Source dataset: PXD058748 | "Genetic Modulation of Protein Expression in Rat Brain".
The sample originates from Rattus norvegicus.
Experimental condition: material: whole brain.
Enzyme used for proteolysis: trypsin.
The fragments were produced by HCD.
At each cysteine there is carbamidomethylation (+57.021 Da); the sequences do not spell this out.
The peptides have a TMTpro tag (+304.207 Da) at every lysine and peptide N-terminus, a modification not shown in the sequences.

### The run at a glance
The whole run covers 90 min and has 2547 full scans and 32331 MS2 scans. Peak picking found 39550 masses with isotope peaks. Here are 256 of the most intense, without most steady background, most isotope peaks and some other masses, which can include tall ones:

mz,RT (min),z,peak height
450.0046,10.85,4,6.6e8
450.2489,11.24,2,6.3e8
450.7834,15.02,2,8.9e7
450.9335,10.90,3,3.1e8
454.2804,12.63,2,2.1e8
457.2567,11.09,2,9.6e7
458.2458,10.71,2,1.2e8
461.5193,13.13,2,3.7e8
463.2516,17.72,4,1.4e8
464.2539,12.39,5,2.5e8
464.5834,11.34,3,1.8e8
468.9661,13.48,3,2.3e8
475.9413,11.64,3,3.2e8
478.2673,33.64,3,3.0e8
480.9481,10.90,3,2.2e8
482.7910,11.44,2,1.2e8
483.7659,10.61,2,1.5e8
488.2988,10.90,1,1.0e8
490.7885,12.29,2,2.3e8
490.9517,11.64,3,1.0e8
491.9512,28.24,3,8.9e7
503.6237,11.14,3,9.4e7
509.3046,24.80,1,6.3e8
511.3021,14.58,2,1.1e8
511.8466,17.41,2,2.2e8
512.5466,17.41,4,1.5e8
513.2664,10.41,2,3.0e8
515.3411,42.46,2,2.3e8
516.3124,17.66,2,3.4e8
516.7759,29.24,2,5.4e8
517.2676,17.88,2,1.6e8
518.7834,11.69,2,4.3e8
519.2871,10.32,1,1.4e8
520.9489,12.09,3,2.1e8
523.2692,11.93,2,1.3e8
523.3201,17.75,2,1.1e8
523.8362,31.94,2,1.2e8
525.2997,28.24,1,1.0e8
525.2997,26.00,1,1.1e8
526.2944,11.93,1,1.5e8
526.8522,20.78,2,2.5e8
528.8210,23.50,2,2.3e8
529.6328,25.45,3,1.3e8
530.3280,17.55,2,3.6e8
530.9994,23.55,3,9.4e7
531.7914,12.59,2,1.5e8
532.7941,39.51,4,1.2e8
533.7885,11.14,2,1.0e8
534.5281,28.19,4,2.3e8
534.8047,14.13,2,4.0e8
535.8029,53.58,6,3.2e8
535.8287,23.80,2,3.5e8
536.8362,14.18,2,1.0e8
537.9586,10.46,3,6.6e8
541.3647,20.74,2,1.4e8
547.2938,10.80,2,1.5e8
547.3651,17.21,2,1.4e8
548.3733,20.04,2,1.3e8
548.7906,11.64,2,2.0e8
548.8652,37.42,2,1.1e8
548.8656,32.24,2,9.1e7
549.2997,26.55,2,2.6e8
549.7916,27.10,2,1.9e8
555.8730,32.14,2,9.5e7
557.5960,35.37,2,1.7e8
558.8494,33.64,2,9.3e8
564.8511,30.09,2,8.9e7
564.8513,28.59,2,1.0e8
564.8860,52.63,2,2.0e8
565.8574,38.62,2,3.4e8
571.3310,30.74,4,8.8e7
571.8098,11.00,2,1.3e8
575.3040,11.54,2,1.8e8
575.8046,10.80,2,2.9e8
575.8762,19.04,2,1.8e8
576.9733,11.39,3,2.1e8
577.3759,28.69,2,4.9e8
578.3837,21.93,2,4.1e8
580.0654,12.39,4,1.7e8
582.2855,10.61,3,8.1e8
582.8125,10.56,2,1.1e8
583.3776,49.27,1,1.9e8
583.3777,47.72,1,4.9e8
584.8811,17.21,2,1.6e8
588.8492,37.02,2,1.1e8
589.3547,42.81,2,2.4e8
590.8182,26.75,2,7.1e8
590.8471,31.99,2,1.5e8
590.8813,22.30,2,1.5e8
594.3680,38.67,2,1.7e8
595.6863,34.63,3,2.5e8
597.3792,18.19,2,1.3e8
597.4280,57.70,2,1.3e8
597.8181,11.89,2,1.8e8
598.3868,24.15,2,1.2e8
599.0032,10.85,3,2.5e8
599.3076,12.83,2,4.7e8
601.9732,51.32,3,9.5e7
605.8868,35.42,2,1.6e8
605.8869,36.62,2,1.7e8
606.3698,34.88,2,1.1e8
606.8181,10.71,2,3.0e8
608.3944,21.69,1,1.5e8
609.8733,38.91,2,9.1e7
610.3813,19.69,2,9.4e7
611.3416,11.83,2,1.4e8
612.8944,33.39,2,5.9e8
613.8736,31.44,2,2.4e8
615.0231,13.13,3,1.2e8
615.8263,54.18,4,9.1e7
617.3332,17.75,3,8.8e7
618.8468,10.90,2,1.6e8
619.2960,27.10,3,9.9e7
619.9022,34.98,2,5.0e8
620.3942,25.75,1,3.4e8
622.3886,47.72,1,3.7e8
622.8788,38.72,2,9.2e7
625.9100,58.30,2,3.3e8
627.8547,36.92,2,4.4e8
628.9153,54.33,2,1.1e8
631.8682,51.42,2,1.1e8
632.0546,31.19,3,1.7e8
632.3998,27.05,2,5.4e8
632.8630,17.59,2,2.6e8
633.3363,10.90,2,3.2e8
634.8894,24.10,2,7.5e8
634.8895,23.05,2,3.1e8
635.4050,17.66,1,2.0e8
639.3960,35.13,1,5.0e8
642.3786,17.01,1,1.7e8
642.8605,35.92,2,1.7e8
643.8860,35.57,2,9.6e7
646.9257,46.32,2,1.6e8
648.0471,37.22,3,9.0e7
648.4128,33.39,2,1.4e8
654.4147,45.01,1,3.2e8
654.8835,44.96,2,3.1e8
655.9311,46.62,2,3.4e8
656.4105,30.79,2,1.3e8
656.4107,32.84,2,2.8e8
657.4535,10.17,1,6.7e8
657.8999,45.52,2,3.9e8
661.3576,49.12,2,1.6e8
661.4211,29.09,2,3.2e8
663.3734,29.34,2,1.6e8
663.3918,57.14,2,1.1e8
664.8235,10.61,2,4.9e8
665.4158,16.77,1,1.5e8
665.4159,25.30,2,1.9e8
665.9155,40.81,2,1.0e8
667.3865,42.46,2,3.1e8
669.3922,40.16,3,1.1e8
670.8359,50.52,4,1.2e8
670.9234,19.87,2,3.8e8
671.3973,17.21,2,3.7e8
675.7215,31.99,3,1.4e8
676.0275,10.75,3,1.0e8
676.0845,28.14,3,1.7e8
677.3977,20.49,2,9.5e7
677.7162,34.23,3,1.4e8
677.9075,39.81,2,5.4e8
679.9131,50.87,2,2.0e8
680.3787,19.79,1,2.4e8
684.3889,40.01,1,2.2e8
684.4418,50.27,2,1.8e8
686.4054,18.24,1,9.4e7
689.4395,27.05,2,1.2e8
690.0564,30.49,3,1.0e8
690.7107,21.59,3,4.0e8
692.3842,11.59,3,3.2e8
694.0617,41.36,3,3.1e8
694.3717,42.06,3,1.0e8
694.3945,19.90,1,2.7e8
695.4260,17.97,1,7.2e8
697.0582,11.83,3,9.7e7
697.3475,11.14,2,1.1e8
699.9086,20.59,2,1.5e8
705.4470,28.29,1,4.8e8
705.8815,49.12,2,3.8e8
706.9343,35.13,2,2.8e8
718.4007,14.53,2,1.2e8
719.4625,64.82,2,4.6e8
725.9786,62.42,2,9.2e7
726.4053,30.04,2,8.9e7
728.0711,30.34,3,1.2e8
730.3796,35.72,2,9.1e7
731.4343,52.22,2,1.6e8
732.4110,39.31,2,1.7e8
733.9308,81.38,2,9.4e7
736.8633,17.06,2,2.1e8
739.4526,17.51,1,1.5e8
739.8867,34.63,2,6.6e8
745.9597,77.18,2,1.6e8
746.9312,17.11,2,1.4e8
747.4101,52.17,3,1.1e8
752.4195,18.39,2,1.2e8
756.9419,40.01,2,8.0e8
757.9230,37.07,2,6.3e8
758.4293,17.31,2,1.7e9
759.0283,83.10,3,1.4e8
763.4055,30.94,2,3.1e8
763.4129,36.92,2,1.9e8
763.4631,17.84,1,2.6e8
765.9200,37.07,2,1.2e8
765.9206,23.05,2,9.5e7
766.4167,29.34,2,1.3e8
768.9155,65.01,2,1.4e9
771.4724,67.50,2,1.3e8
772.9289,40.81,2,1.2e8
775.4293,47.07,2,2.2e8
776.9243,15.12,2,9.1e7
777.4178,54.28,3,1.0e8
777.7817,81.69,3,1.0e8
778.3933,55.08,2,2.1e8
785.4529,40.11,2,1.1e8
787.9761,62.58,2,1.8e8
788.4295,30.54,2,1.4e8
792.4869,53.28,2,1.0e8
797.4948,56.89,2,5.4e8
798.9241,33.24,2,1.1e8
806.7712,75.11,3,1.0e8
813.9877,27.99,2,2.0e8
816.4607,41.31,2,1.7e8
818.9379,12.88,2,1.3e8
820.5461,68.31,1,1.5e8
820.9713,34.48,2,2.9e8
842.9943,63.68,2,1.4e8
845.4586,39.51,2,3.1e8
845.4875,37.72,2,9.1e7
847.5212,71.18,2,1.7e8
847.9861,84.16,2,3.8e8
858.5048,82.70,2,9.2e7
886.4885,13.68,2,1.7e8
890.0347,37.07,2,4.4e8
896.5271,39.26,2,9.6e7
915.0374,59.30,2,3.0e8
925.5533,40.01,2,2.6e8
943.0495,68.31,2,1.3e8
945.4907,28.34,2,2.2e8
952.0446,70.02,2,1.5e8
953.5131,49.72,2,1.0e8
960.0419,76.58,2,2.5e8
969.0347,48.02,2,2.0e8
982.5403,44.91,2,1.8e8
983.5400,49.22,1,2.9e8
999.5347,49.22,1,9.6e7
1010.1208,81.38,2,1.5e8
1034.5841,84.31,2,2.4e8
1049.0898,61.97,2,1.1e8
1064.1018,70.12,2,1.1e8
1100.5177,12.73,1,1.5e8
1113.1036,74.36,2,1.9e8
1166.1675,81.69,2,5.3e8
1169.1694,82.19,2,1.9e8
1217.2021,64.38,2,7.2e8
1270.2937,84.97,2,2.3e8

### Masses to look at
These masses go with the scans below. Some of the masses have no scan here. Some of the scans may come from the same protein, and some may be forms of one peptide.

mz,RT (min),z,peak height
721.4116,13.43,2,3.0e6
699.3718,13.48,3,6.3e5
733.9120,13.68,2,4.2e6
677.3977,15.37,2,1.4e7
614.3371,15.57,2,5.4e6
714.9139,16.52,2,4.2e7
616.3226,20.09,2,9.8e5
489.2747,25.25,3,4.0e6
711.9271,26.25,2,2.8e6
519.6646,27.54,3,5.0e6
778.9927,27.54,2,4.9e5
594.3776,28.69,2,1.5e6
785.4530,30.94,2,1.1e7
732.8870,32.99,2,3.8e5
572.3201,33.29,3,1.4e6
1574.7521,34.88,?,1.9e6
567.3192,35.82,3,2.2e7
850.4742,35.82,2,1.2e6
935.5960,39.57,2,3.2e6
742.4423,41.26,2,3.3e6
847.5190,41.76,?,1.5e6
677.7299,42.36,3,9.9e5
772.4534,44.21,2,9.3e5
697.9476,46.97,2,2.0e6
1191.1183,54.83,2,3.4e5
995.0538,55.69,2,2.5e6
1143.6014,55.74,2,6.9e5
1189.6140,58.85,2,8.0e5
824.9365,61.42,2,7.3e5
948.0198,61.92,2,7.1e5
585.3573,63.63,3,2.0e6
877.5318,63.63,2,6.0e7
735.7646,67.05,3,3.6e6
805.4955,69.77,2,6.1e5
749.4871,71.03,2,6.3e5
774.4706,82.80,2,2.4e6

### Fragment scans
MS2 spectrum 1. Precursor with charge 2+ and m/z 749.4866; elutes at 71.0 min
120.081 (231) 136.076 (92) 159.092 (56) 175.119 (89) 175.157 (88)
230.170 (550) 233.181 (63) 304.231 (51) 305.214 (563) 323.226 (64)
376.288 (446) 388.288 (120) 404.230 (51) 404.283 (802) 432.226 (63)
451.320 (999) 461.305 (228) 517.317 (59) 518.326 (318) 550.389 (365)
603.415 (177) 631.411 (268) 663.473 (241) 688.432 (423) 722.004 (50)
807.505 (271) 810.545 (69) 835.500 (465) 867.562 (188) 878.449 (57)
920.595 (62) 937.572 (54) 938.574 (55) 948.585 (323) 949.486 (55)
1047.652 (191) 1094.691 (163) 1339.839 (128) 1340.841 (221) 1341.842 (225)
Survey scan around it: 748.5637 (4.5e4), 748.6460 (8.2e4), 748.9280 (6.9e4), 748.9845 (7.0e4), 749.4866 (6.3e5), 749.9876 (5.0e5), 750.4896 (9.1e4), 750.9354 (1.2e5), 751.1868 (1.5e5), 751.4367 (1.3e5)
Fragment matches: y1 451.320; b1 404.283; whole tag 305.214; b6 835.500; a1 376.288; b5 688.432; y2 550.389; b7 948.585; b3 518.326; a6 807.505; b4 631.411; y3 663.473; F immonium 120.081; b2 461.305; b8 1047.652; y5 867.562; a4 603.415; y8 1094.691; y4 810.545; a7 920.595
Potential peptides: {"VGGLGFLVK": "near certain, 99%"}
From: Nitric oxide synthase 1 (Nos1, P29476)

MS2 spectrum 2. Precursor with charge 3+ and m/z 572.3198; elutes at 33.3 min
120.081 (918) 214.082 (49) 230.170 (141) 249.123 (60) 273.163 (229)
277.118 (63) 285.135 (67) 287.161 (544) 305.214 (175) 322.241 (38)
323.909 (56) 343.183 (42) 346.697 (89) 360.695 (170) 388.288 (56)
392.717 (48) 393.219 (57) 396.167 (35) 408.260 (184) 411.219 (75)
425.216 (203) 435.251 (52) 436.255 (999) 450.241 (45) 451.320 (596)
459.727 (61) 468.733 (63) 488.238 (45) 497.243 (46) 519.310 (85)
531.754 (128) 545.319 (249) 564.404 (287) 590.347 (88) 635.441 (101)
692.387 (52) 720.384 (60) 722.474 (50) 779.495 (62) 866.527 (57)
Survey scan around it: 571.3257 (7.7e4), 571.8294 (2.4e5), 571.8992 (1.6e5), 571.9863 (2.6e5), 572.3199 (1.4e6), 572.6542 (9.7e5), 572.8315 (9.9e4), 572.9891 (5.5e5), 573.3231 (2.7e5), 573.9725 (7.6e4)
Fragment matches: b1 436.255; F immonium 120.081; y1 451.320; b2(2+) 287.161; y2 564.404; a2 545.319; b4(2+) 425.216; a1 408.260; whole tag 305.214; b3(2+) 360.695; b7-H2O(2+) 531.754; y3 635.441; int(HF) 285.135; b5(2+) 468.733; int(FE) 277.118; y5 779.495; b5-H2O(2+) 459.727; int(FE-CO) 249.123; b3 720.384; y6 866.527; a3 692.387; y4 722.474; b6(2+) 497.243; b6-H2O(2+) 488.238
Potential peptides: {"MHFESGSALK": "near certain, 99%"}
From: Ubiquitin carboxyl-terminal hydrolase isozyme L3 (Uchl3, Q91Y78)

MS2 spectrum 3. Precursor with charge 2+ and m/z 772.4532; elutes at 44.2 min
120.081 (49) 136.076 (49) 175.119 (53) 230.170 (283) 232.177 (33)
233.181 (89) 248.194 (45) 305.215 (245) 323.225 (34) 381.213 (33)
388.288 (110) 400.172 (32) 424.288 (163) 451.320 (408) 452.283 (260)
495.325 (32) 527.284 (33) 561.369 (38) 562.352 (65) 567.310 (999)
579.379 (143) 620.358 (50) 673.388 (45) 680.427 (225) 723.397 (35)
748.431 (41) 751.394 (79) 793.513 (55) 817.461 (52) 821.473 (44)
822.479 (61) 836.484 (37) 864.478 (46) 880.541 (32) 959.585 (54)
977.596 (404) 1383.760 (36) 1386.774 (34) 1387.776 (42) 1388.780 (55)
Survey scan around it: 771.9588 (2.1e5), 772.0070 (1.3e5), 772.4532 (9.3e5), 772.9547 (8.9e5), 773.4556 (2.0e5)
Fragment matches: b2 567.310; y1 451.320; y6 977.596; b1 452.283; whole tag 305.215; y3 680.427; a1 424.288; y2 579.379; b4 751.394; y2-NH3 562.352; y4 793.513; y6-H2O 959.585; F immonium 120.081; b5 864.478; y2-H2O 561.369; a5 836.484; a4 723.397; int(PSLTQ) 527.284; y5 880.541
Potential peptides: {"FDPSLTQK": "near certain, 99%"}
From: Serpin family F member 2 (Serpinf2, A0A8I6AQI7)

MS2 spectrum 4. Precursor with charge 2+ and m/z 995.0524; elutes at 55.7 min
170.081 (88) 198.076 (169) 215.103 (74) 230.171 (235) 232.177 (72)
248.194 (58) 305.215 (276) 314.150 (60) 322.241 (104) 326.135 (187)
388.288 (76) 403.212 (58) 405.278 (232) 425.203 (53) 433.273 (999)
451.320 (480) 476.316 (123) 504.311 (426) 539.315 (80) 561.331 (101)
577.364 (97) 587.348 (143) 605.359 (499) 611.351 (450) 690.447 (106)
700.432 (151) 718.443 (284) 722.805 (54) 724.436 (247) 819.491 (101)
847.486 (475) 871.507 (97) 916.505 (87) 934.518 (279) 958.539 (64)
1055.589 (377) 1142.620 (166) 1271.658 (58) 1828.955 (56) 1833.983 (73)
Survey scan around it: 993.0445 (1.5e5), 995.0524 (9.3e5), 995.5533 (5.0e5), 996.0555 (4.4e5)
Fragment matches: b1 433.273; b3 605.359; y1 451.320; b5 847.486; y2 611.351; b2 504.311; y6 1055.589; b4 718.443; b6 934.518; whole tag 305.215; y3 724.436; a1 405.278; y7 1142.620; b4-H2O 700.432; b3-H2O 587.348; a2 476.316; a4 690.447; a5 819.491; a3 577.364; y4 871.507; b6-H2O 916.505; y5 958.539; y8 1271.658
Potential peptides: {"QATLESPSFLCK": "near certain, 99%"}
From: Guanylate cyclase soluble subunit alpha-2 (Gucy1a2, Q9WVI4)

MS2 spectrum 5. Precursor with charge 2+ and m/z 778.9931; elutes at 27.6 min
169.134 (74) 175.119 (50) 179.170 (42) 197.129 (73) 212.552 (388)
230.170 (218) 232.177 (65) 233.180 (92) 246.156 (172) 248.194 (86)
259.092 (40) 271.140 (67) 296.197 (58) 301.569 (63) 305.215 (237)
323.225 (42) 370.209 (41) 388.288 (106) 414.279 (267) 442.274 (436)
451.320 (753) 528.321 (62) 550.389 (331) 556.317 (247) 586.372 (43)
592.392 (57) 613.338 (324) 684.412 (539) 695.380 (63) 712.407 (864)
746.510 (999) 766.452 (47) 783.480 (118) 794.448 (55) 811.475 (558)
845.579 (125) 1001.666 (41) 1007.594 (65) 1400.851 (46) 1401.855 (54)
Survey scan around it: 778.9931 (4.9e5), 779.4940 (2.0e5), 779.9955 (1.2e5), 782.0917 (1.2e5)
Fragment matches: y4 746.510; b4 712.407; y1 451.320; b5 811.475; a4 684.412; b1 442.274; y2 550.389; b3 613.338; a1 414.279; b2 556.317; whole tag 305.215; y5 845.579; a5 783.480; int(VP-CO) 169.134; int(VP) 197.129; int(NGV) 271.140; b7 1007.594; b4-NH3 695.380; a2 528.321; int(VVP) 296.197; b5-NH3 794.448; int(NGVV) 370.209; y7 1001.666
Potential peptides: {"HNGVVPVVK": "near certain, 99%"}
From: Leucine--tRNA ligase, cytoplasmic (Lars1, Q5PPJ6)

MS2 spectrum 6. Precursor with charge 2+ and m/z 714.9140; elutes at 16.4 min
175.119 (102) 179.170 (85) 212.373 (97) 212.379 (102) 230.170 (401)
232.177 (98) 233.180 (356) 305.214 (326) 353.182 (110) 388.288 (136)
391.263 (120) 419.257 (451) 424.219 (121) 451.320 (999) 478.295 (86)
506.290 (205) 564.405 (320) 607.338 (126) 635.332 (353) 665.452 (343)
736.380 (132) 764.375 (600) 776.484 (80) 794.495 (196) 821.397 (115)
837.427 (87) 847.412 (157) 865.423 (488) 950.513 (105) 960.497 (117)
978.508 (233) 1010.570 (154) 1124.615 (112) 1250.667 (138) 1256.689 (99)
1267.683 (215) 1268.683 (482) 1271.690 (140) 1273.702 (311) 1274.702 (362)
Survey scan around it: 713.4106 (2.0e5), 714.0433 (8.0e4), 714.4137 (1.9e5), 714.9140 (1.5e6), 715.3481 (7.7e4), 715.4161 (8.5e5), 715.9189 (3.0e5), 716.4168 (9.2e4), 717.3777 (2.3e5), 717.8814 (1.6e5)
Fragment matches: y1 451.320; b4 764.375; b5 865.423; b1 419.257; b3 635.332; y3 665.452; whole tag 305.214; y2 564.405; b6 978.508; b2 506.290; y4 794.495; b5-H2O 847.412; y6 1010.570; a4 736.380; a3 607.338; a1 391.263; b6-H2O 960.497; a6 950.513; a5 837.427; a2 478.295; y4-H2O 776.484
Potential peptides: {"NSEETLK": "near certain, 99%"}
From: Calcium/calmodulin-dependent protein kinase type IV (Camk4, P13234)

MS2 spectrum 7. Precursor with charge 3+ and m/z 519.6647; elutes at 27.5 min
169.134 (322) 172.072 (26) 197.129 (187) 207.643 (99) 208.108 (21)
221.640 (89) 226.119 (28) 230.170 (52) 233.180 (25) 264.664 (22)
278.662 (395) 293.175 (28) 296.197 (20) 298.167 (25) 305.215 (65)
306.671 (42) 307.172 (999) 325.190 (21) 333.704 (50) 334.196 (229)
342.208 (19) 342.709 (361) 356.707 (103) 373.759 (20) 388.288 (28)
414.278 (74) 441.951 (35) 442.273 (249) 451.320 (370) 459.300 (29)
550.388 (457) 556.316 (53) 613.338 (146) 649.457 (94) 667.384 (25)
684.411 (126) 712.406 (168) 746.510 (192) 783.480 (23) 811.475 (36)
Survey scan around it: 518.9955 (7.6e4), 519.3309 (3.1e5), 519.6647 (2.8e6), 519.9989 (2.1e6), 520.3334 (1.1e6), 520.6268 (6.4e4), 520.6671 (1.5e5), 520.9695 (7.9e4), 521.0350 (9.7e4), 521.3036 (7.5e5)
Same neutral mass as scan 5, in a different charge state and at about the same time. Recurring here: scan 5's b1, b2, b3, b4, b5, y1, y2 and y4.
Fragment matches: b3(2+) 307.172; y2 550.388; b2(2+) 278.662; y1 451.320; int(VP-CO) 169.134; b1 442.273; y4 746.510; int(VP) 197.129; b4 712.406; b3 613.338; a4 684.411; b4(2+) 356.707; y3 649.457; b1(2+) 221.640; a1 414.278; whole tag 305.215; b2 556.316; b5 811.475; int(NG) 172.072; b3-H2O(2+) 298.167; a5 783.480; int(VVP) 296.197; y4(2+) 373.759
Potential peptides: {"HNGVVPVVK": "near certain, 99%"}
From: Leucine--tRNA ligase, cytoplasmic (Lars1, Q5PPJ6)

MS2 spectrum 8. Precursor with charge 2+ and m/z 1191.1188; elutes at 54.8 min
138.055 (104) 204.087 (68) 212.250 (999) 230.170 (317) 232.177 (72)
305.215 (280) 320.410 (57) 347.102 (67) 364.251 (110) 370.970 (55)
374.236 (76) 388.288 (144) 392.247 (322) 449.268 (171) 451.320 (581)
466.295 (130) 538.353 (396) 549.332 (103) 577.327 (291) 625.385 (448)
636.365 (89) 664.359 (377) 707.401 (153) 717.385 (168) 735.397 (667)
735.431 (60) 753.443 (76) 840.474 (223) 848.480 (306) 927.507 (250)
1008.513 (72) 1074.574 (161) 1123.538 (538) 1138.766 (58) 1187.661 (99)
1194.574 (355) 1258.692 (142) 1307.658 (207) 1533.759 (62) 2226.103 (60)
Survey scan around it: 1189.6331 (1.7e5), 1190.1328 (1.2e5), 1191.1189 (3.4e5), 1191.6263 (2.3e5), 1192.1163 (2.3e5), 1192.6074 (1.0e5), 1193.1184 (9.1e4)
Fragment matches: b5 735.397; y1 451.320; b8 1123.538; y3 625.385; y2 538.353; b4 664.359; b9 1194.574; b1 392.247; b6 848.480; b3 577.327; whole tag 305.215; y6 927.507; y5 840.474; b10 1307.658; b2 449.268; b5-H2O 717.385; y7 1074.574; a5 707.401; y9 1258.692; a1 364.251; a3 549.332; y8 1187.661; a4 636.365; y4 753.443; b7 1008.513; int(CDA) 347.102; y11 1533.759; y4-H2O 735.431
Potential peptides: {"SGQSALCDALFSSQSSK": "near certain, 99%"}
From: E3 SUMO-protein ligase RanBP2 (Ranbp2, A0A8I5YC36)

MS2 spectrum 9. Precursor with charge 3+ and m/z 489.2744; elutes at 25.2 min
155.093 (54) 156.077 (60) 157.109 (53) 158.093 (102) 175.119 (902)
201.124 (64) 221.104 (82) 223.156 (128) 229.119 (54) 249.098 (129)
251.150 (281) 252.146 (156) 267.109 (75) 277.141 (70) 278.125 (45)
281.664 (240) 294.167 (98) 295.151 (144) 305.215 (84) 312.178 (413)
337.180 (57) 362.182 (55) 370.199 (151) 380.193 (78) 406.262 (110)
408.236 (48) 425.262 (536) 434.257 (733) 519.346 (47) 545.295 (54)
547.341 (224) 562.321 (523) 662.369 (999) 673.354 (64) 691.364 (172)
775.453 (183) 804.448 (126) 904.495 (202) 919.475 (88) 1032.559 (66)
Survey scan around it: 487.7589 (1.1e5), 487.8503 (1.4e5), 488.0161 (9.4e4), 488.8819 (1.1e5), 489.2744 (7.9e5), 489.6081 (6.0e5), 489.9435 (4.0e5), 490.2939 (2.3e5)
Fragment matches: b3 662.369; y1 175.119; b1 434.257; y3 425.262; y4 562.321; y2 312.178; int(HL) 251.150; y4(2+) 281.664; b2 547.341; b5 904.495; b4 775.453; y5 691.364; y2-NH3 295.151; int(EH-H2O) 249.098; int(HL-CO) 223.156; y6 804.448; a1 406.262; y1-NH3 158.093; y2-H2O 294.167; y7 919.475; whole tag 305.215; int(LEH) 380.193; int(EH) 267.109; y8 1032.559; int(ID-CO) 201.124; y5-H2O 673.354; y5-H2O(2+) 337.180; int(LEH-H2O) 362.182; int(ID) 229.119; y4-NH3 545.295; y1-H2O 157.109; y3-NH3 408.236; a2 519.346
Potential peptides: {"EIDLEHLHR": "near certain, 99%"}
From: Glutamate receptor ionotropic, delta-2 (Grid2, Q63226)

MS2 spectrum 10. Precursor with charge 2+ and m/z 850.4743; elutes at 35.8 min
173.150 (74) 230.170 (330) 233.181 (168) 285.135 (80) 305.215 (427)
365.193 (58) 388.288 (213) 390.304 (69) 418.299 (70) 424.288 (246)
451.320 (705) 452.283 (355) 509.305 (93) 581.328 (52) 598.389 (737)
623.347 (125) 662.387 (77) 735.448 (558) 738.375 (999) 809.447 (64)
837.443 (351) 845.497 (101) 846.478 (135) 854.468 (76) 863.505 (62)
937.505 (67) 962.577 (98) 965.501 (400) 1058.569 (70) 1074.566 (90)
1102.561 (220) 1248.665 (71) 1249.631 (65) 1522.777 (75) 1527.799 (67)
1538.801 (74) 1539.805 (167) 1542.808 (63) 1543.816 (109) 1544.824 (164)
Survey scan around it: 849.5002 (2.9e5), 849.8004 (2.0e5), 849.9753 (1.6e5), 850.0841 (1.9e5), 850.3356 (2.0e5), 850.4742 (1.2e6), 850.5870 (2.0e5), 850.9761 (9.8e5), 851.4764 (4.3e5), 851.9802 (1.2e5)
Fragment matches: b4 738.375; y2 598.389; y1 451.320; y3 735.448; whole tag 305.215; b6 965.501; b1 452.283; b5 837.443; a1 424.288; b7 1102.561; y4-NH3 846.478; b3 623.347; y4-H2O 845.497; y5 962.577; b2 509.305; a7 1074.566; int(HF) 285.135; y8 1248.665; a6 937.505; b8 1249.631; a5 809.447; y4 863.505; int(VQH) 365.193
Potential peptides: {"FGNDVQHFK": "near certain, 99%"}
From: Growth factor receptor-bound protein 2 (Grb2, P62994)

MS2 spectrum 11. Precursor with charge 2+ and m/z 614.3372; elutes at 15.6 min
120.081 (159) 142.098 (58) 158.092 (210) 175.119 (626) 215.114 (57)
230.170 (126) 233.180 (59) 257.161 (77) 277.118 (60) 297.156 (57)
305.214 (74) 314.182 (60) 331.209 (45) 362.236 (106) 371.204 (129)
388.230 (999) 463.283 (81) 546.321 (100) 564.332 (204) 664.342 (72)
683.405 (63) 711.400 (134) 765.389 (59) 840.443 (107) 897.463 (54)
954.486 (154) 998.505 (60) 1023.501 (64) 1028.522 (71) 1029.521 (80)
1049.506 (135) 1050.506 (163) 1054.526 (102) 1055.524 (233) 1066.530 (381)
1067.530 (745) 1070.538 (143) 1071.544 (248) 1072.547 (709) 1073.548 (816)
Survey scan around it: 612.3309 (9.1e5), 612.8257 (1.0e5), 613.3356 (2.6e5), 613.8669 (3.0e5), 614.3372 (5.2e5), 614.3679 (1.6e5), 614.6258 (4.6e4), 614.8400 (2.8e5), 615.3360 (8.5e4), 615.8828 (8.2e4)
Fragment matches: y4 388.230; y1 175.119; y1-NH3 158.092; b3 564.332; F immonium 120.081; b7 954.486; b4 711.400; y4-NH3 371.204; b5 840.443; b1 362.236; b3-H2O 546.321; b2 463.283; y2-NH3 257.161; whole tag 305.214; y6 664.342; a4 683.405; int(FE) 277.118; y3-NH3 314.182; y7 765.389; b6 897.463; y3 331.209
Potential peptides: {"GTTFEGGVR": "near certain, 99%"}
From: Arylsulfatase A (Arsa, F7FF93)

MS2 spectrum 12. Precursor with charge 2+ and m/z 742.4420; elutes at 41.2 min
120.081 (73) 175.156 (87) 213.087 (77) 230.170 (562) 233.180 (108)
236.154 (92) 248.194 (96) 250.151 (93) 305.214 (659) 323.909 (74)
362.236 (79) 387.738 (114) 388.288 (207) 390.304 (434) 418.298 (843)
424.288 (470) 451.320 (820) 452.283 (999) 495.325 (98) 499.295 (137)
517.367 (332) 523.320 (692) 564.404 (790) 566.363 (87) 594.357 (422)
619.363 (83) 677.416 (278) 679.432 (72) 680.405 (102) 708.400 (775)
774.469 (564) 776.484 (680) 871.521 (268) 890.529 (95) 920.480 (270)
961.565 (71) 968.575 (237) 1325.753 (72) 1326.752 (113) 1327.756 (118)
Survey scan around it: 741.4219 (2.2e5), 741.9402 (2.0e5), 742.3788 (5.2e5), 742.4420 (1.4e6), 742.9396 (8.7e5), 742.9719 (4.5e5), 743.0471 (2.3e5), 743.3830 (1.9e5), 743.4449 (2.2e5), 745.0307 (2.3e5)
Fragment matches: b1 452.283; y1 451.320; y2 564.404; b4 708.400; b2 523.320; y4 776.484; whole tag 305.214; a1 424.288; b3 594.357; b6 920.480; a4 680.405; a2 495.325; y5 890.529; a3 566.363; int(PD) 213.087; F immonium 120.081; y3 679.432; y6 961.565
Potential peptides: {"FAANPDLK": "near certain, 99%"}
From: ADP-dependent glucokinase (Adpgk, G3V784)

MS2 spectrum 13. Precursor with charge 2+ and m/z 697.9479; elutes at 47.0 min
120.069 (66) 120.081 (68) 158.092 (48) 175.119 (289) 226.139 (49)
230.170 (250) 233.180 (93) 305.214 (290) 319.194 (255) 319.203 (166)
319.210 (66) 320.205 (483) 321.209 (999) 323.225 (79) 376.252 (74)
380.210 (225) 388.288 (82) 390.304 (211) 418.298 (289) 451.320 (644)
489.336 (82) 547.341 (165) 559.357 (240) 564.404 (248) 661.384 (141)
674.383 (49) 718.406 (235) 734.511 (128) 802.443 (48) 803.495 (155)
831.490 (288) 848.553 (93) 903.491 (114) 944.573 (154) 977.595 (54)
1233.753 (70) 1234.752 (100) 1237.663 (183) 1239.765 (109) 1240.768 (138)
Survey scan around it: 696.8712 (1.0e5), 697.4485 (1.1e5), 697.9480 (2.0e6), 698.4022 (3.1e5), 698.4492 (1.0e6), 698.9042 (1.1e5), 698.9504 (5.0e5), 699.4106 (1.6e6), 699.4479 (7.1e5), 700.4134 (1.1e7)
Fragment matches: y1 451.320; whole tag 305.214; b1 418.298; b5 831.490; y2 564.404; b4 718.406; a1 390.304; b2 547.341; a5 803.495; b6 944.573; b3 661.384; y4 734.511; y5 848.553; y6 977.595
Potential peptides: {"LENGLIK": "likely, 65%", "LENGLLK": "long shot, 25%", "IENGLLK": "long shot, 5%"}
From: CaM kinase-like vesicle-associated protein (Camkv, Q63092) (or a close relative)

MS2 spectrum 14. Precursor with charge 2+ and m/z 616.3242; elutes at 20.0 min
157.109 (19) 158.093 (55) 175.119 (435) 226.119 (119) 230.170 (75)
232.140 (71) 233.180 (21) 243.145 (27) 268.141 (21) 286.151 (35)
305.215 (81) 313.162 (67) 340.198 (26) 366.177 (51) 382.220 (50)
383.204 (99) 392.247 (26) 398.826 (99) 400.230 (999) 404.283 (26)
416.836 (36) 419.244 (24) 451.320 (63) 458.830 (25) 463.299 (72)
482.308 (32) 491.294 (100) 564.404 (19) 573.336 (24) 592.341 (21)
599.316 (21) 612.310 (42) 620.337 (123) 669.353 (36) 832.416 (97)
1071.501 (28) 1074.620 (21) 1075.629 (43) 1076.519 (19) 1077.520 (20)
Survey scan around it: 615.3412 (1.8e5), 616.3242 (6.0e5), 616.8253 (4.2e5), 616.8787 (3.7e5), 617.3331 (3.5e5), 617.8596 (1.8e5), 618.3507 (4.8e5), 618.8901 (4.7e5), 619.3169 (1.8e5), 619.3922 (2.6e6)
Fragment matches: y3 400.230; y1 175.119; b2 620.337; int(PQ) 226.119; b1 491.294; y3-NH3 383.204; b4 832.416; whole tag 305.215; a1 463.299; y1-NH3 158.093; y3-H2O 382.220; y5 612.310; y2-NH3 286.151; a2 592.341; y1-H2O 157.109
Potential peptides: {"WEPDPQR": "long shot, 30%"}
From: Amyloid beta precursor like protein 1 (Aplp1, A6J9X4), if the peptide is right

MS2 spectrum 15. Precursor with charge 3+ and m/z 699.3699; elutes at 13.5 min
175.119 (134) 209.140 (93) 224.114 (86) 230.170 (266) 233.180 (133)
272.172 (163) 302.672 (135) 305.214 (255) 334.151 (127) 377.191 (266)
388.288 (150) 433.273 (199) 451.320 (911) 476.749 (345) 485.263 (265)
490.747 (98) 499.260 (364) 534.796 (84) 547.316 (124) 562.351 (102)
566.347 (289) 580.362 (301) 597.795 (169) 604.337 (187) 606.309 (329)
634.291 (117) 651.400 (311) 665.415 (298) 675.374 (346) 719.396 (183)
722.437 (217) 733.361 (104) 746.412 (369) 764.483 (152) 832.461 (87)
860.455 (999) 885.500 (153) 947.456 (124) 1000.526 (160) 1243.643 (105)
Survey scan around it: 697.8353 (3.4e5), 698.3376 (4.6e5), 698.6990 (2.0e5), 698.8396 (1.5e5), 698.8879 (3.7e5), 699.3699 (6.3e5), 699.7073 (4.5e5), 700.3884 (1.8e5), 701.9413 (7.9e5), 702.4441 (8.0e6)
Fragment matches: b6 860.455; y1 451.320; b5 746.412; b7(2+) 499.260; b4 675.374; b9(2+) 606.309; y3 651.400; y2 580.362; whole tag 305.214; y4 722.437; b1 433.273; b3 604.337; b9-NH3(2+) 597.795; y6 1000.526; y5 885.500; b2 547.316; y2-H2O 562.351; b7-NH3(2+) 490.747; a6 832.461
Potential peptides: {"QNGAANHVDYAAEK": "near certain, 99%"}
From: Isoform 2 of Sodium/potassium/calcium exchanger 2 (Slc24a2, O54701-2) (or a close relative)

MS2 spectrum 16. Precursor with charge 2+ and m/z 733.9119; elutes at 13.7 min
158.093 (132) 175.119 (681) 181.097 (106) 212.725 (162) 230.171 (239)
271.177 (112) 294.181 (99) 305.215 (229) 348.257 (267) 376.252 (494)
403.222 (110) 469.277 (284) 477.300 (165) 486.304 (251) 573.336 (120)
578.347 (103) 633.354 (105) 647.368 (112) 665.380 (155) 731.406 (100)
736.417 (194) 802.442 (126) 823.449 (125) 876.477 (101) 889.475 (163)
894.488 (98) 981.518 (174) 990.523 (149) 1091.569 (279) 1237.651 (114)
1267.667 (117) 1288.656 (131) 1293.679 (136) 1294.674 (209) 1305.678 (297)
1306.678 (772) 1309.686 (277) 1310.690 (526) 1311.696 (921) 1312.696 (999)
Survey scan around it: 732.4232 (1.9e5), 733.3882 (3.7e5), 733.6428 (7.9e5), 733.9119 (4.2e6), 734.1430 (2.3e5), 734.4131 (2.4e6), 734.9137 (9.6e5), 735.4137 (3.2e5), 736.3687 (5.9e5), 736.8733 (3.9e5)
Fragment matches: y1 175.119; b1 376.252; y4-NH3 469.277; y11 1091.569; a1 348.257; y4 486.304; whole tag 305.215; b5 736.417; b8 981.518; b2 477.300; y9 889.475; b4 665.380; y10 990.523; y1-NH3 158.093; y8 802.442; b6 823.449; y5 573.336; b4-H2O 647.368; y2-NH3 271.177; b3 578.347; b7-H2O 876.477; y7 731.406; b7 894.488
Potential peptides: {"ATTSASASPTLR": "near certain, 99%"}
From: Auxilin (Dnajc6, A0A8I6AMT9)

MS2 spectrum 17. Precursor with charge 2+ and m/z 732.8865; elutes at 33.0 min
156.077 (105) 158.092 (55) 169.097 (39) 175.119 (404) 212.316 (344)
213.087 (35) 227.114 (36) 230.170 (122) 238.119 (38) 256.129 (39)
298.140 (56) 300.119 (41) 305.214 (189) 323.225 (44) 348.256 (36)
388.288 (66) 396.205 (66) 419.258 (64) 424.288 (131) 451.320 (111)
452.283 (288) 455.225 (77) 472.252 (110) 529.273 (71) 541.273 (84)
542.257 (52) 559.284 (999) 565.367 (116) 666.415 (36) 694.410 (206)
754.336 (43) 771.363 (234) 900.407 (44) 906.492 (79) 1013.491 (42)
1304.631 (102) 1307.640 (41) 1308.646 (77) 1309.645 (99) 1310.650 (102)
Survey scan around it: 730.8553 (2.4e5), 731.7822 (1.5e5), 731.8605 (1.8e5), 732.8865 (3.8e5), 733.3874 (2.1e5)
Fragment matches: y5 559.284; y1 175.119; b1 452.283; y7 771.363; b3 694.410; whole tag 305.214; a1 424.288; b2 565.367; y4 472.252; y5-H2O 541.273; b5 906.492; y4-NH3 455.225; int(PAE) 298.140; y1-NH3 158.092; y5-NH3 542.257; y8 900.407; y7-NH3 754.336; y9 1013.491; int(PDS) 300.119; int(SPA) 256.129; int(PA) 169.097; int(SPA-H2O) 238.119; a3 666.415; int(PD) 213.087
Potential peptides: {"FIEPDSPAER": "near certain, 99%"}
From: Glutamate receptor-interacting protein 2 (Grip2, Q9WTW1)

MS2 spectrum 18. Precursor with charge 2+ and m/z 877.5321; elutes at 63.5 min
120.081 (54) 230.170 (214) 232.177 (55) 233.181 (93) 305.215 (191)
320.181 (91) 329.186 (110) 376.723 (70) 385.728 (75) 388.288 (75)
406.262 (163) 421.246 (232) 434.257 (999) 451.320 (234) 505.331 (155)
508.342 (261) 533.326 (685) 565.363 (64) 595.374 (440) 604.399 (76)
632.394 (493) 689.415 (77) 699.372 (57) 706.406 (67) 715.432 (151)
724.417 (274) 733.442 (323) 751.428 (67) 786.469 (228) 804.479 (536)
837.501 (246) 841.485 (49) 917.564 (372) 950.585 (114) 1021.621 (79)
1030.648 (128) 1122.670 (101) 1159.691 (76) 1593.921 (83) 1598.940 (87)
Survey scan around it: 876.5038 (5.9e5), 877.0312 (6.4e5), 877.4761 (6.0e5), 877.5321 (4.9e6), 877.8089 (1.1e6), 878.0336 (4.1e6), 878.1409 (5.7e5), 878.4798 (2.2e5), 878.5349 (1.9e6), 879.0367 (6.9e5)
Fragment matches: b1 434.257; b2 533.326; b5 804.479; b3 632.394; y3 595.374; b6 917.564; b4 733.442; y4 724.417; y2 508.342; y5 837.501; y1 451.320; b5-H2O 786.469; whole tag 305.215; a1 406.262; a2 505.331; b4-H2O 715.432; b7 1030.648; y6 950.585; y8 1122.670; y7 1021.621; b8 1159.691; a3 604.399; y4-H2O 706.406
Potential peptides: {"EVVTAIIESGK": "near certain, 99%"}
From: LanC like glutathione S-transferase 2 (Lancl2, A0ABK0LJ32)

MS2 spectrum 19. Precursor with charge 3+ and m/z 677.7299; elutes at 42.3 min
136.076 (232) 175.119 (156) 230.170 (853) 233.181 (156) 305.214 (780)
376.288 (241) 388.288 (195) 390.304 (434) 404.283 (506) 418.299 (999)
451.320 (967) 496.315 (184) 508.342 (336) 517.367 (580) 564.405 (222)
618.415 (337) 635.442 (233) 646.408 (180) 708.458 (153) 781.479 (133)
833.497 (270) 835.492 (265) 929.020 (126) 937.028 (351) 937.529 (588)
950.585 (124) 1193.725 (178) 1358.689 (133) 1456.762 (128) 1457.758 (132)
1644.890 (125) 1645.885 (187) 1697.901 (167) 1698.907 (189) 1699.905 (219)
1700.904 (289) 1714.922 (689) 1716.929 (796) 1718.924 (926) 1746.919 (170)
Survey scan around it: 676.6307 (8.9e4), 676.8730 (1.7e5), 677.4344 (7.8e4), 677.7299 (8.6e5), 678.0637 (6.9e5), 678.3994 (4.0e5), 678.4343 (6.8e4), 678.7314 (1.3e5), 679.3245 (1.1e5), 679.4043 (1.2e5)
Fragment matches: b1 418.299; y1 451.320; whole tag 305.214; b2 517.367; a1 390.304; b3 618.415; y3 635.442; Y immonium 136.076; y2 564.405; y6(2+) 496.315; b4 781.479
Potential peptides: {"LVTYGSDRAEALK": "near certain, 99%"}
From: Propionyl-CoA carboxylase alpha chain, mitochondrial (Pcca, P14882)

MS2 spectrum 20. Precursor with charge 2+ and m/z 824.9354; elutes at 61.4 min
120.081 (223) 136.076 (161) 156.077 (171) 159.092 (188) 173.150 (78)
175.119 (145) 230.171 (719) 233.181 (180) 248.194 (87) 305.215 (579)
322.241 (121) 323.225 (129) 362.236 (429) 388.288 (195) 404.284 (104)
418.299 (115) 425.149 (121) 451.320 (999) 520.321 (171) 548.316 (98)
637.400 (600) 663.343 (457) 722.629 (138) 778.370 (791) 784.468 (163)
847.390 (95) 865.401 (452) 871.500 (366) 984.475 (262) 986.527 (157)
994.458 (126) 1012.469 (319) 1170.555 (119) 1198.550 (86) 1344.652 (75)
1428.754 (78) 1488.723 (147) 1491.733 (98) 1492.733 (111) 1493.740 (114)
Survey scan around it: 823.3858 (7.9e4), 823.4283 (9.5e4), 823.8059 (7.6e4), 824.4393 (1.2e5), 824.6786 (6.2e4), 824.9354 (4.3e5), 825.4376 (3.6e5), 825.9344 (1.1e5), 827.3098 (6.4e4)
Fragment matches: y1 451.320; b4 778.370; y2 637.400; whole tag 305.215; b3 663.343; b5 865.401; b1 362.236; y4 871.500; b6 1012.469; a6 984.475; F immonium 120.081; W immonium 159.092; a2 520.321; y3 784.468; y5 986.527; b6-H2O 994.458; a7 1170.555; b2 548.316; b5-H2O 847.390; b7 1198.550
Potential peptides: {"GWDDSFWK": "near certain, 99%"}
From: FGGY carbohydrate kinase domain-containing protein (Fggy, F1LSP9)

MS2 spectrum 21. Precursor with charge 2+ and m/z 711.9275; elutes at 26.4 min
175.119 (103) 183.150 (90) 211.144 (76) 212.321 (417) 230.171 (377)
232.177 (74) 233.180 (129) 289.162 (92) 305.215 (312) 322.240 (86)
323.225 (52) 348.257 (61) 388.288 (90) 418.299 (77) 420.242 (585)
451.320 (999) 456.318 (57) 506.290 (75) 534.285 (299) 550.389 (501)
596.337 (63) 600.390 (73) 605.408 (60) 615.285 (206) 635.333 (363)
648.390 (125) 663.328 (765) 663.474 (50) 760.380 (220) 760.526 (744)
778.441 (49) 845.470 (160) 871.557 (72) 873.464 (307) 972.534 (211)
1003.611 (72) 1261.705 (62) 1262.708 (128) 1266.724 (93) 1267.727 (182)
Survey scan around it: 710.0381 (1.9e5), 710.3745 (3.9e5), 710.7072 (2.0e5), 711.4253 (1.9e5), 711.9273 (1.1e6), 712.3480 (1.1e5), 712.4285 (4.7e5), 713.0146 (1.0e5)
Fragment matches: y1 451.320; b3 663.328; y4 760.526; b1 420.242; y2 550.389; a3 635.333; whole tag 305.215; b5 873.464; b2 534.285; b4 760.380; b6 972.534; a5 845.470; int(PI-CO) 183.150; int(PI) 211.144; a2 506.290; y5-H2O 871.557; y6 1003.611; y3 663.474
Potential peptides: {"DNEPIVK": "near certain, 99%"}
From: Cyclin-dependent kinase 17 (Cdk17, O35831)

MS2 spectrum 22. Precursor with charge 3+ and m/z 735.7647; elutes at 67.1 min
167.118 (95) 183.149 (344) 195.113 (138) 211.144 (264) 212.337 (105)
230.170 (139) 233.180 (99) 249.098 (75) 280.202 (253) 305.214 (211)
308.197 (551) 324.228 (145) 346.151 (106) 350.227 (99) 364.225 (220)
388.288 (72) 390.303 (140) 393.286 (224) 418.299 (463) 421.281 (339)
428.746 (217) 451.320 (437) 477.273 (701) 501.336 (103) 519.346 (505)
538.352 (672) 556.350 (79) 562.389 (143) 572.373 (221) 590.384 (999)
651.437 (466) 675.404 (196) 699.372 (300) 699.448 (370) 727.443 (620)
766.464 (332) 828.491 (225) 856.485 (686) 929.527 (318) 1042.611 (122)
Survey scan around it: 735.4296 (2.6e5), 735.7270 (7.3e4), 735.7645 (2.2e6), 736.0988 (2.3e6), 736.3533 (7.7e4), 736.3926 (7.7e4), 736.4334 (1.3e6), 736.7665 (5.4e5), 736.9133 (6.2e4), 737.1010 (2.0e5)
Fragment matches: b3 590.384; b6(2+) 477.273; b5 856.485; y2 538.352; b4 727.443; int(PPL) 308.197; b2 519.346; y3 651.437; b1 418.299; y1 451.320; a4 699.448; int(PL-CO) 183.149; int(PPLL) 421.281; y4 766.464; y5 929.527; int(PPLLYD) 699.372; int(PL) 211.144; a5 828.491; b3-H2O 572.373; b4(2+) 364.225; b5(2+) 428.746; whole tag 305.214; y9(2+) 675.404; int(PLL) 324.228; a3 562.389; a1 390.303; int(PP) 195.113; y6 1042.611; b2-H2O 501.336; int(PP-CO) 167.118
Potential peptides: {"LTAHEPPLLYDLSK": "near certain, 99%"}
From: Arylsulfatase A (Arsa, F7FF93)

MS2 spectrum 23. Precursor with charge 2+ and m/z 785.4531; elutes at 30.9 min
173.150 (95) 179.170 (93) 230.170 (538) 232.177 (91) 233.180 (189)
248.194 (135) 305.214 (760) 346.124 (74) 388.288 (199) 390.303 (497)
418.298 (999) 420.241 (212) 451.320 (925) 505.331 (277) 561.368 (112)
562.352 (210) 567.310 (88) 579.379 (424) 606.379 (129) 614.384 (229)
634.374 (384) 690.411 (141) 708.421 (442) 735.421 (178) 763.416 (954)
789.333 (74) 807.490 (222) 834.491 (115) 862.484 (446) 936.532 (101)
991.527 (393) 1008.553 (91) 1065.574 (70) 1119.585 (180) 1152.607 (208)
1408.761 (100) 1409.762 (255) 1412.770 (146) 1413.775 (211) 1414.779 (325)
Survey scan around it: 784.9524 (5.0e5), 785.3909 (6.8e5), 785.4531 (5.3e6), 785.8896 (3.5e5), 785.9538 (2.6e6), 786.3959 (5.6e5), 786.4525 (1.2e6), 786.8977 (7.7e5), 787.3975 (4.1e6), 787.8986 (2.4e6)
Fragment matches: b1 418.298; b4 763.416; y1 451.320; whole tag 305.214; a1 390.303; b5 862.484; y3 708.421; y2 579.379; b6 991.527; b3 634.374; b2 505.331; y4 807.490; y2-NH3 562.352; y7 1152.607; b7 1119.585; a4 735.421; y3-H2O 690.411; a3 606.379; a5 834.491; y2-H2O 561.368; y5 936.532; int(SEE) 346.124; y6 1065.574
Potential peptides: {"LSEEVEQK": "near certain, 99%"}
From: F-box protein 41 (Fbxo41, A0A0G2K9A9)

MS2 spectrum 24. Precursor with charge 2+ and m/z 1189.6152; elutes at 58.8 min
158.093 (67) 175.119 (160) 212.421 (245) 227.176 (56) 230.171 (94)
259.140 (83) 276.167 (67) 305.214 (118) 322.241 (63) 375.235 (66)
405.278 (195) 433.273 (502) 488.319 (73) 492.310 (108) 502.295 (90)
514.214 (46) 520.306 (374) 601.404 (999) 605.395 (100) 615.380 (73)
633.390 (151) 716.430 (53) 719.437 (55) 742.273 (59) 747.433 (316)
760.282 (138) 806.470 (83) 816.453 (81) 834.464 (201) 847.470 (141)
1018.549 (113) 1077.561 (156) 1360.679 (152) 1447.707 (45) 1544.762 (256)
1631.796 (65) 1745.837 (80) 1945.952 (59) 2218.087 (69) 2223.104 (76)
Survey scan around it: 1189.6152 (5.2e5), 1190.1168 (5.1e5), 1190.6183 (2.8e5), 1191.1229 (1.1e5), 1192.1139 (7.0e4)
Fragment matches: y5 601.404; b1 433.273; b2 520.306; b4 747.433; y14 1544.762; b5 834.464; a1 405.278; y1 175.119; y9 1077.561; y12 1360.679; b3 633.390; y7 847.470; whole tag 305.214; b7 1018.549; a2 492.310; a3 605.395; b2-H2O 502.295; a5 806.470; y2-NH3 259.140; b5-H2O 816.453; y16 1745.837; y4 488.319; b3-H2O 615.380; y2 276.167; y1-NH3 158.093; y3 375.235; y15 1631.796; y18 1945.952; int(LL) 227.176; a4 719.437; y6 716.430; int(PGETE) 514.214; y13 1447.707
Potential peptides: {"QSLNSPSPGETEMDLLVTR": "near certain, 99%"}
From: RIKEN cDNA D430041D05 gene like (G2, A0A8I6GJS5)

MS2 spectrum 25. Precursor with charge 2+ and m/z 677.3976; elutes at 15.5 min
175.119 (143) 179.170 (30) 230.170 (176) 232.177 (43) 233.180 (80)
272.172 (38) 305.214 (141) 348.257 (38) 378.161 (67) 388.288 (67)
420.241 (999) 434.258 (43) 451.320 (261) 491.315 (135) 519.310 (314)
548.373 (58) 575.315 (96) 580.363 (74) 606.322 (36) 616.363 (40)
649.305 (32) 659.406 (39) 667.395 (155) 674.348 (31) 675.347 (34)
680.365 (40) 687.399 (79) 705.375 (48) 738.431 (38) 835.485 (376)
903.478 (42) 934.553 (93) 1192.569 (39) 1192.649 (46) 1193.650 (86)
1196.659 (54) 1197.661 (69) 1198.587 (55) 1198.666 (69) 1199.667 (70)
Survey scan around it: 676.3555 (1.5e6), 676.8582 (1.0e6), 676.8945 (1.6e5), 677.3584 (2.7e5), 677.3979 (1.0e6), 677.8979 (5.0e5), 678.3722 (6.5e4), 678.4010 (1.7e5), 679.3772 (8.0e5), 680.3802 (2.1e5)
Fragment matches: b1 420.241; y5 835.485; b2 519.310; y1 451.320; y3 667.395; whole tag 305.214; a2 491.315; y6 934.553; b4 687.399; y2 580.363; b6 903.478; b3 616.363; a4 659.406; y4 738.431
Potential peptides: {"DVPASEK": "near certain, 99%"}
From: Nucleobindin-1 (Nucb1, Q63083)

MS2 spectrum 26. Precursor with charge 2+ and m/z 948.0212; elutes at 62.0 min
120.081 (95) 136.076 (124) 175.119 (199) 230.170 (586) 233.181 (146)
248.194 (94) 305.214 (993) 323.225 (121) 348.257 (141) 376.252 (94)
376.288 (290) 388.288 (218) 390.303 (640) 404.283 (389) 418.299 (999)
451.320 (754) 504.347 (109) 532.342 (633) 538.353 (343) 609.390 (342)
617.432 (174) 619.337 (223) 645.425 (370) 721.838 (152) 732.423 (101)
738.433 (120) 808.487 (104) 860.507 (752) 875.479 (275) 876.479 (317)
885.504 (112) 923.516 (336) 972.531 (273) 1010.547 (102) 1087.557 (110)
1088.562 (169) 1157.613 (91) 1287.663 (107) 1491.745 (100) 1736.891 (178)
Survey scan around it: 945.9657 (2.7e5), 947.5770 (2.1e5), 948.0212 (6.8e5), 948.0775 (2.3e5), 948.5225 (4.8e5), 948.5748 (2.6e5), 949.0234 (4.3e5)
Fragment matches: b1 418.299; whole tag 305.214; y1 451.320; a1 390.303; b2 532.342; b3 645.425; y2 538.353; y3 609.390; b5 923.516; y6 972.531; a3 617.432; Y immonium 136.076; y4 738.433; y5 885.504; y7 1087.557; a2 504.347; b4 808.487; b6 1010.547; F immonium 120.081; b7 1157.613
Potential peptides: {"INLYDSFEASK": "near certain, 99%"}
From: Glutamate receptor ionotropic, kainate 2 (Grik2, P42260)

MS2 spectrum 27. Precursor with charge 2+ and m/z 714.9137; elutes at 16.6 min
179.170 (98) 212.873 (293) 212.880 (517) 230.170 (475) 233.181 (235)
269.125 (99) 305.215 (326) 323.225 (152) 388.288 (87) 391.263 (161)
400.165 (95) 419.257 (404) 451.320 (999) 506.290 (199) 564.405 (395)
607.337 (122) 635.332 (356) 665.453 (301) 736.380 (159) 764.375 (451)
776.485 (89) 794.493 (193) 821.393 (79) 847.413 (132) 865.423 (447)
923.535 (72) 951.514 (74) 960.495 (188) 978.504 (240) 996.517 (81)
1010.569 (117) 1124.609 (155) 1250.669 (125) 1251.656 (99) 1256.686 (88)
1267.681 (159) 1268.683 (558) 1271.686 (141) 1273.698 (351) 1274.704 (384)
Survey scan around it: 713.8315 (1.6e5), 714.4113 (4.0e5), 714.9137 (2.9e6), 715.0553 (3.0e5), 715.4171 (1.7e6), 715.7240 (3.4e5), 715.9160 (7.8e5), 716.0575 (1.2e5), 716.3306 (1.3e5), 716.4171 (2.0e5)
The same precursor as scan 6 and at about the same time. The peaks in common include scan 6's b4, b5, b6, y1, y2, y3, y4 and y6.
Fragment matches: y1 451.320; b4 764.375; b5 865.423; b1 419.257; y2 564.405; b3 635.332; whole tag 305.215; y3 665.453; b6 978.504; b2 506.290; y4 794.493; b6-H2O 960.495; a1 391.263; a4 736.380; b5-H2O 847.413; a3 607.337; y6 1010.569; y4-H2O 776.485; y5 923.535
Potential peptides: {"NSEETLK": "near certain, 99%"}
From: Calcium/calmodulin-dependent protein kinase type IV (Camk4, P13234)

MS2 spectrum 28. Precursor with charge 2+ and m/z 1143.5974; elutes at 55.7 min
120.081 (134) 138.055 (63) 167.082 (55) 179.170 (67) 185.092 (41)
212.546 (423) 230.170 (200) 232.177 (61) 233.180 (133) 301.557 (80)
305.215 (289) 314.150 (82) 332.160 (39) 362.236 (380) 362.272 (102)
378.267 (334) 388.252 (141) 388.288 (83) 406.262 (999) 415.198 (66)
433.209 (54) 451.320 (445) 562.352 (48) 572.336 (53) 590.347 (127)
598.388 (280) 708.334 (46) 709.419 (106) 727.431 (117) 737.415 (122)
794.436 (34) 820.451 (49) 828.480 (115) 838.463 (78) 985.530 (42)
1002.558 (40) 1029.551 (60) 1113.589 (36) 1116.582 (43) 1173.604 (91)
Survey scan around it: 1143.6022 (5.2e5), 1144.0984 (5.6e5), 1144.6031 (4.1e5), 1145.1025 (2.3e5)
Fragment matches: b1 406.262; y1 451.320; a1 378.267; whole tag 305.215; y2 598.388; F immonium 120.081; b3 590.347; b4 737.415; y3 727.431; y4 828.480; y3-H2O 709.419; y8 1173.604; int(PSF-H2O) 314.150; b5 838.463; y6 1029.551; int(PS-H2O) 167.082; int(PSFT) 433.209; b3-H2O 572.336; b5-H2O 820.451; a3 562.352; int(PSFTFQ) 708.334; y7 1116.582; b6 985.530; int(PS) 185.092; int(PSF) 332.160; b7 1113.589
Potential peptides: {"TPSFTFQGSSNTEFK": "near certain, 99%"}
From: E3 SUMO-protein ligase RanBP2 (Ranbp2, A0A8I5YC36)

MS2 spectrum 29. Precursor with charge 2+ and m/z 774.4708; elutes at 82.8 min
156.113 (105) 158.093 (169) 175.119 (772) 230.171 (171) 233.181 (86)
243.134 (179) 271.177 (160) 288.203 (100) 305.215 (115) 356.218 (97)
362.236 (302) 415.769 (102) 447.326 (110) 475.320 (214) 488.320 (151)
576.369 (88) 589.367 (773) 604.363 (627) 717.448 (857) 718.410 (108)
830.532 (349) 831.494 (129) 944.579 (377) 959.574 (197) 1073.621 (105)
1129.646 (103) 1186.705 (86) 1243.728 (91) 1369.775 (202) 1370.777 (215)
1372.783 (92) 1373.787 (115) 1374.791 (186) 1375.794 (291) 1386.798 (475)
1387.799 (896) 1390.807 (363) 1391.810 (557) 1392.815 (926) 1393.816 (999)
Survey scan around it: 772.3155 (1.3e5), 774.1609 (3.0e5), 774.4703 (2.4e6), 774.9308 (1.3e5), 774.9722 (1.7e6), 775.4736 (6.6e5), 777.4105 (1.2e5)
Fragment matches: b4 717.448; y5 589.367; y1 175.119; b3 604.363; y8 944.579; b5 830.532; b1 362.236; b2 475.320; b6 959.574; int(LE) 243.134; y1-NH3 158.093; y2-NH3 271.177; y4 488.320; y7 831.494; whole tag 305.215; a2 447.326; y6 718.410; y9 1073.621; b8-H2O 1129.646; y2 288.203; int(LEL) 356.218; a3 576.369; y10 1186.705
Potential peptides: {"GLELLETSLLR": "near certain, 99%"}
From: FKBP-associated protein, isoform CRA_a (Glmn, A6KPI8)

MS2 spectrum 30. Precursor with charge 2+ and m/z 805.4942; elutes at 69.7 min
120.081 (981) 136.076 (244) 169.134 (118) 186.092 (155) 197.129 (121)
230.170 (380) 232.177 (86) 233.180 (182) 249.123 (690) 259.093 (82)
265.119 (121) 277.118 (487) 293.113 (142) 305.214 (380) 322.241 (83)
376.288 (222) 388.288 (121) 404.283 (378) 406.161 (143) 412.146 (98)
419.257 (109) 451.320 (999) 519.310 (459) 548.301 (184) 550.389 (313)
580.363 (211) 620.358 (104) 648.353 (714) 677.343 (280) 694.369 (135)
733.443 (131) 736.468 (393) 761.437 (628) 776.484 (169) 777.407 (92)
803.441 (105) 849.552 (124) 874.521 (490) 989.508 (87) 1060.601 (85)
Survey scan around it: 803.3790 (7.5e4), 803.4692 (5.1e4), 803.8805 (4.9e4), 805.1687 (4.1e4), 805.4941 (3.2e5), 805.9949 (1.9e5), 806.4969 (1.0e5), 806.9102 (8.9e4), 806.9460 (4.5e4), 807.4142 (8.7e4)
Fragment matches: y1 451.320; b3 648.353; b4 761.437; b5 874.521; b2 519.310; y3 736.468; whole tag 305.214; b1 404.283; y2 550.389; a1 376.288; a4 733.443; y4 849.552; a3 620.358; b6 1060.601
Potential peptides: {"VDEIIWVK": "near certain, 99%"}
From: mRNA m(6)A methyltransferase (Mettl3, Q4V8G6)

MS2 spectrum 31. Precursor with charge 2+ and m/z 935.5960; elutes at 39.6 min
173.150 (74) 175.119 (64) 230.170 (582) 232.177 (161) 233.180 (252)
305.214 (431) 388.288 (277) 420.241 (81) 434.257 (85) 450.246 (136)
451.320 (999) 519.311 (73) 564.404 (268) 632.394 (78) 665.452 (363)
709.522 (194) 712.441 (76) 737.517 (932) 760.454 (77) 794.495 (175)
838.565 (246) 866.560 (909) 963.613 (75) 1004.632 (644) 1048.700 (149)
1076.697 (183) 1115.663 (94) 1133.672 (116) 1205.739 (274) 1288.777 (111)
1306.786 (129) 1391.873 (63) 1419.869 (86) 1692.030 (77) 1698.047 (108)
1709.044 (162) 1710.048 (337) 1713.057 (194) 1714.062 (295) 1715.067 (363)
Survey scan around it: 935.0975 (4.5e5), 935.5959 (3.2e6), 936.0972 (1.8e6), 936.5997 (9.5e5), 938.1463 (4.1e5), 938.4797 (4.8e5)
Fragment matches: y1 451.320; b1 737.517; b2 866.560; y6 1004.632; whole tag 305.214; y3 665.452; b5 1205.739; y2 564.404; a2 838.565; a1 709.522; b4 1076.697; y4 794.495; a4 1048.700; b6 1306.786; y7 1133.672; b6-H2O 1288.777; y7-H2O 1115.663; b7 1419.869; b3 963.613; a7 1391.873
Potential peptides: {"KEPLETLK": "near certain, 99%"}
From: Mitochondrial amidoxime reducing component 2 (Mtarc2, O88994)

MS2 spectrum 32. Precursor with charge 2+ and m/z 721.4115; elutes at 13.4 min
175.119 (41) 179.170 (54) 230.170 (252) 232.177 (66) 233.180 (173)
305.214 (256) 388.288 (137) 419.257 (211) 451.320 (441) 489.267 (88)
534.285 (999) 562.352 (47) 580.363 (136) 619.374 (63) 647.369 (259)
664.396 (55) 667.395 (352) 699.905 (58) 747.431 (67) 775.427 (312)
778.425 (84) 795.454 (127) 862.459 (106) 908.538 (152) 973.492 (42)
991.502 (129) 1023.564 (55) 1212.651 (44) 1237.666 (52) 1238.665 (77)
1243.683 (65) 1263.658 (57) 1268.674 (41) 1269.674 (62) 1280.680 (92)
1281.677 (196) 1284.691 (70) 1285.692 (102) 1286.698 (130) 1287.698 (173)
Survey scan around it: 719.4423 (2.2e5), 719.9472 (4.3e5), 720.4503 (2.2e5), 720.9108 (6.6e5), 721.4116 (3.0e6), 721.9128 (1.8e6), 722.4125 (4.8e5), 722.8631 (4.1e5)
Fragment matches: b2 534.285; y1 451.320; y3 667.395; b4 775.427; b3 647.369; whole tag 305.214; b1 419.257; y5 908.538; y2 580.363; b6 991.502; y4 795.454; b5 862.459; y4-NH3 778.425; a4 747.431; a3 619.374; y6 1023.564; y2-H2O 562.352; b6-H2O 973.492
Potential peptides: {"NDIQSEK": "near certain, 99%"}
From: Transient receptor potential cation channel subfamily M member 3 (Trpm3, A0A8I6ALW5)

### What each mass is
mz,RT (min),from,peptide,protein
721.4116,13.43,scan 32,NDIQSEK,Trpm3
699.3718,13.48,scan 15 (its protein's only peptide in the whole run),QNGAANHVDYAAEK,Slc24a2 (or a close relative) (rests on one peptide)
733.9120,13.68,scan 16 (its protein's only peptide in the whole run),ATTSASASPTLR,Dnajc6 (rests on one peptide)
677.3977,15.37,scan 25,DVPASEK,Nucb1
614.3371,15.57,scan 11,GTTFEGGVR,Arsa
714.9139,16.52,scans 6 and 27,NSEETLK,Camk4
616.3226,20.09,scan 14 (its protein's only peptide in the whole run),WEPDPQR (only a guess),"Aplp1, if the peptide is right (rests on one peptide)"
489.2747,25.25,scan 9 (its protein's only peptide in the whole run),EIDLEHLHR,Grid2 (rests on one peptide)
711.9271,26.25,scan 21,DNEPIVK,Cdk17
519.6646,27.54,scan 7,HNGVVPVVK,Lars1
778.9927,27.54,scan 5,HNGVVPVVK,Lars1
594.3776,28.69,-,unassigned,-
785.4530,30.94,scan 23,LSEEVEQK,Fbxo41
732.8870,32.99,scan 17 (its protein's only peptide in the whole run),FIEPDSPAER,Grip2 (rests on one peptide)
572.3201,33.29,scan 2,MHFESGSALK,Uchl3
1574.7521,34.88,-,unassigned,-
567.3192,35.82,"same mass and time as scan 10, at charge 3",FGNDVQHFK,Grb2
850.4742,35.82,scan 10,FGNDVQHFK,Grb2
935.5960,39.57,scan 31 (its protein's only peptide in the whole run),KEPLETLK,Mtarc2 (rests on one peptide)
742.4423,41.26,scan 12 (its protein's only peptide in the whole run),FAANPDLK,Adpgk (rests on one peptide)
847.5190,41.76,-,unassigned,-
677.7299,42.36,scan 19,LVTYGSDRAEALK,Pcca
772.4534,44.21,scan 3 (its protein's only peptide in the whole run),FDPSLTQK,Serpinf2 (rests on one peptide)
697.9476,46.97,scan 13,LENGLIK (I or L uncertain),Camkv (or a close relative)
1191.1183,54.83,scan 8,SGQSALCDALFSSQSSK,Ranbp2
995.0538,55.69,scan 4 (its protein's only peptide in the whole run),QATLESPSFLCK,Gucy1a2 (rests on one peptide)
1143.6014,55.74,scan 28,TPSFTFQGSSNTEFK,Ranbp2
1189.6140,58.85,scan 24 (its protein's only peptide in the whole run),QSLNSPSPGETEMDLLVTR,RIKEN cDNA D430041D05 gene like (A0A8I6GJS5) (rests on one peptide)
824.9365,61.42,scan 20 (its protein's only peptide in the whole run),GWDDSFWK,Fggy (rests on one peptide)
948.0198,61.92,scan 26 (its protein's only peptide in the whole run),INLYDSFEASK,Grik2 (rests on one peptide)
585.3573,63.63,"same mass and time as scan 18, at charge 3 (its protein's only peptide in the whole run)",EVVTAIIESGK,Lancl2 (rests on one peptide)
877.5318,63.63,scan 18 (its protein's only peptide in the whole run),EVVTAIIESGK,Lancl2 (rests on one peptide)
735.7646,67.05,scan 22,LTAHEPPLLYDLSK,Arsa
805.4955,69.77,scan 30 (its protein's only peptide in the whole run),VDEIIWVK,Mettl3 (rests on one peptide)
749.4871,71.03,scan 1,VGGLGFLVK,Nos1
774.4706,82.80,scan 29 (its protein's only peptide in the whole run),GLELLETSLLR,Glmn (rests on one peptide)

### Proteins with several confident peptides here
- Scans 8 and 28: 2 peptides of E3 SUMO-protein ligase RanBP2 (Ranbp2, A0A8I5YC36). These scans cover residues 380-396 and 1743-1757 of its 3114 residues.
- Scans 11 and 22: 2 peptides of Arylsulfatase A (Arsa, F7FF93). These scans cover residues 303-311 and 420-433 of its 507 residues.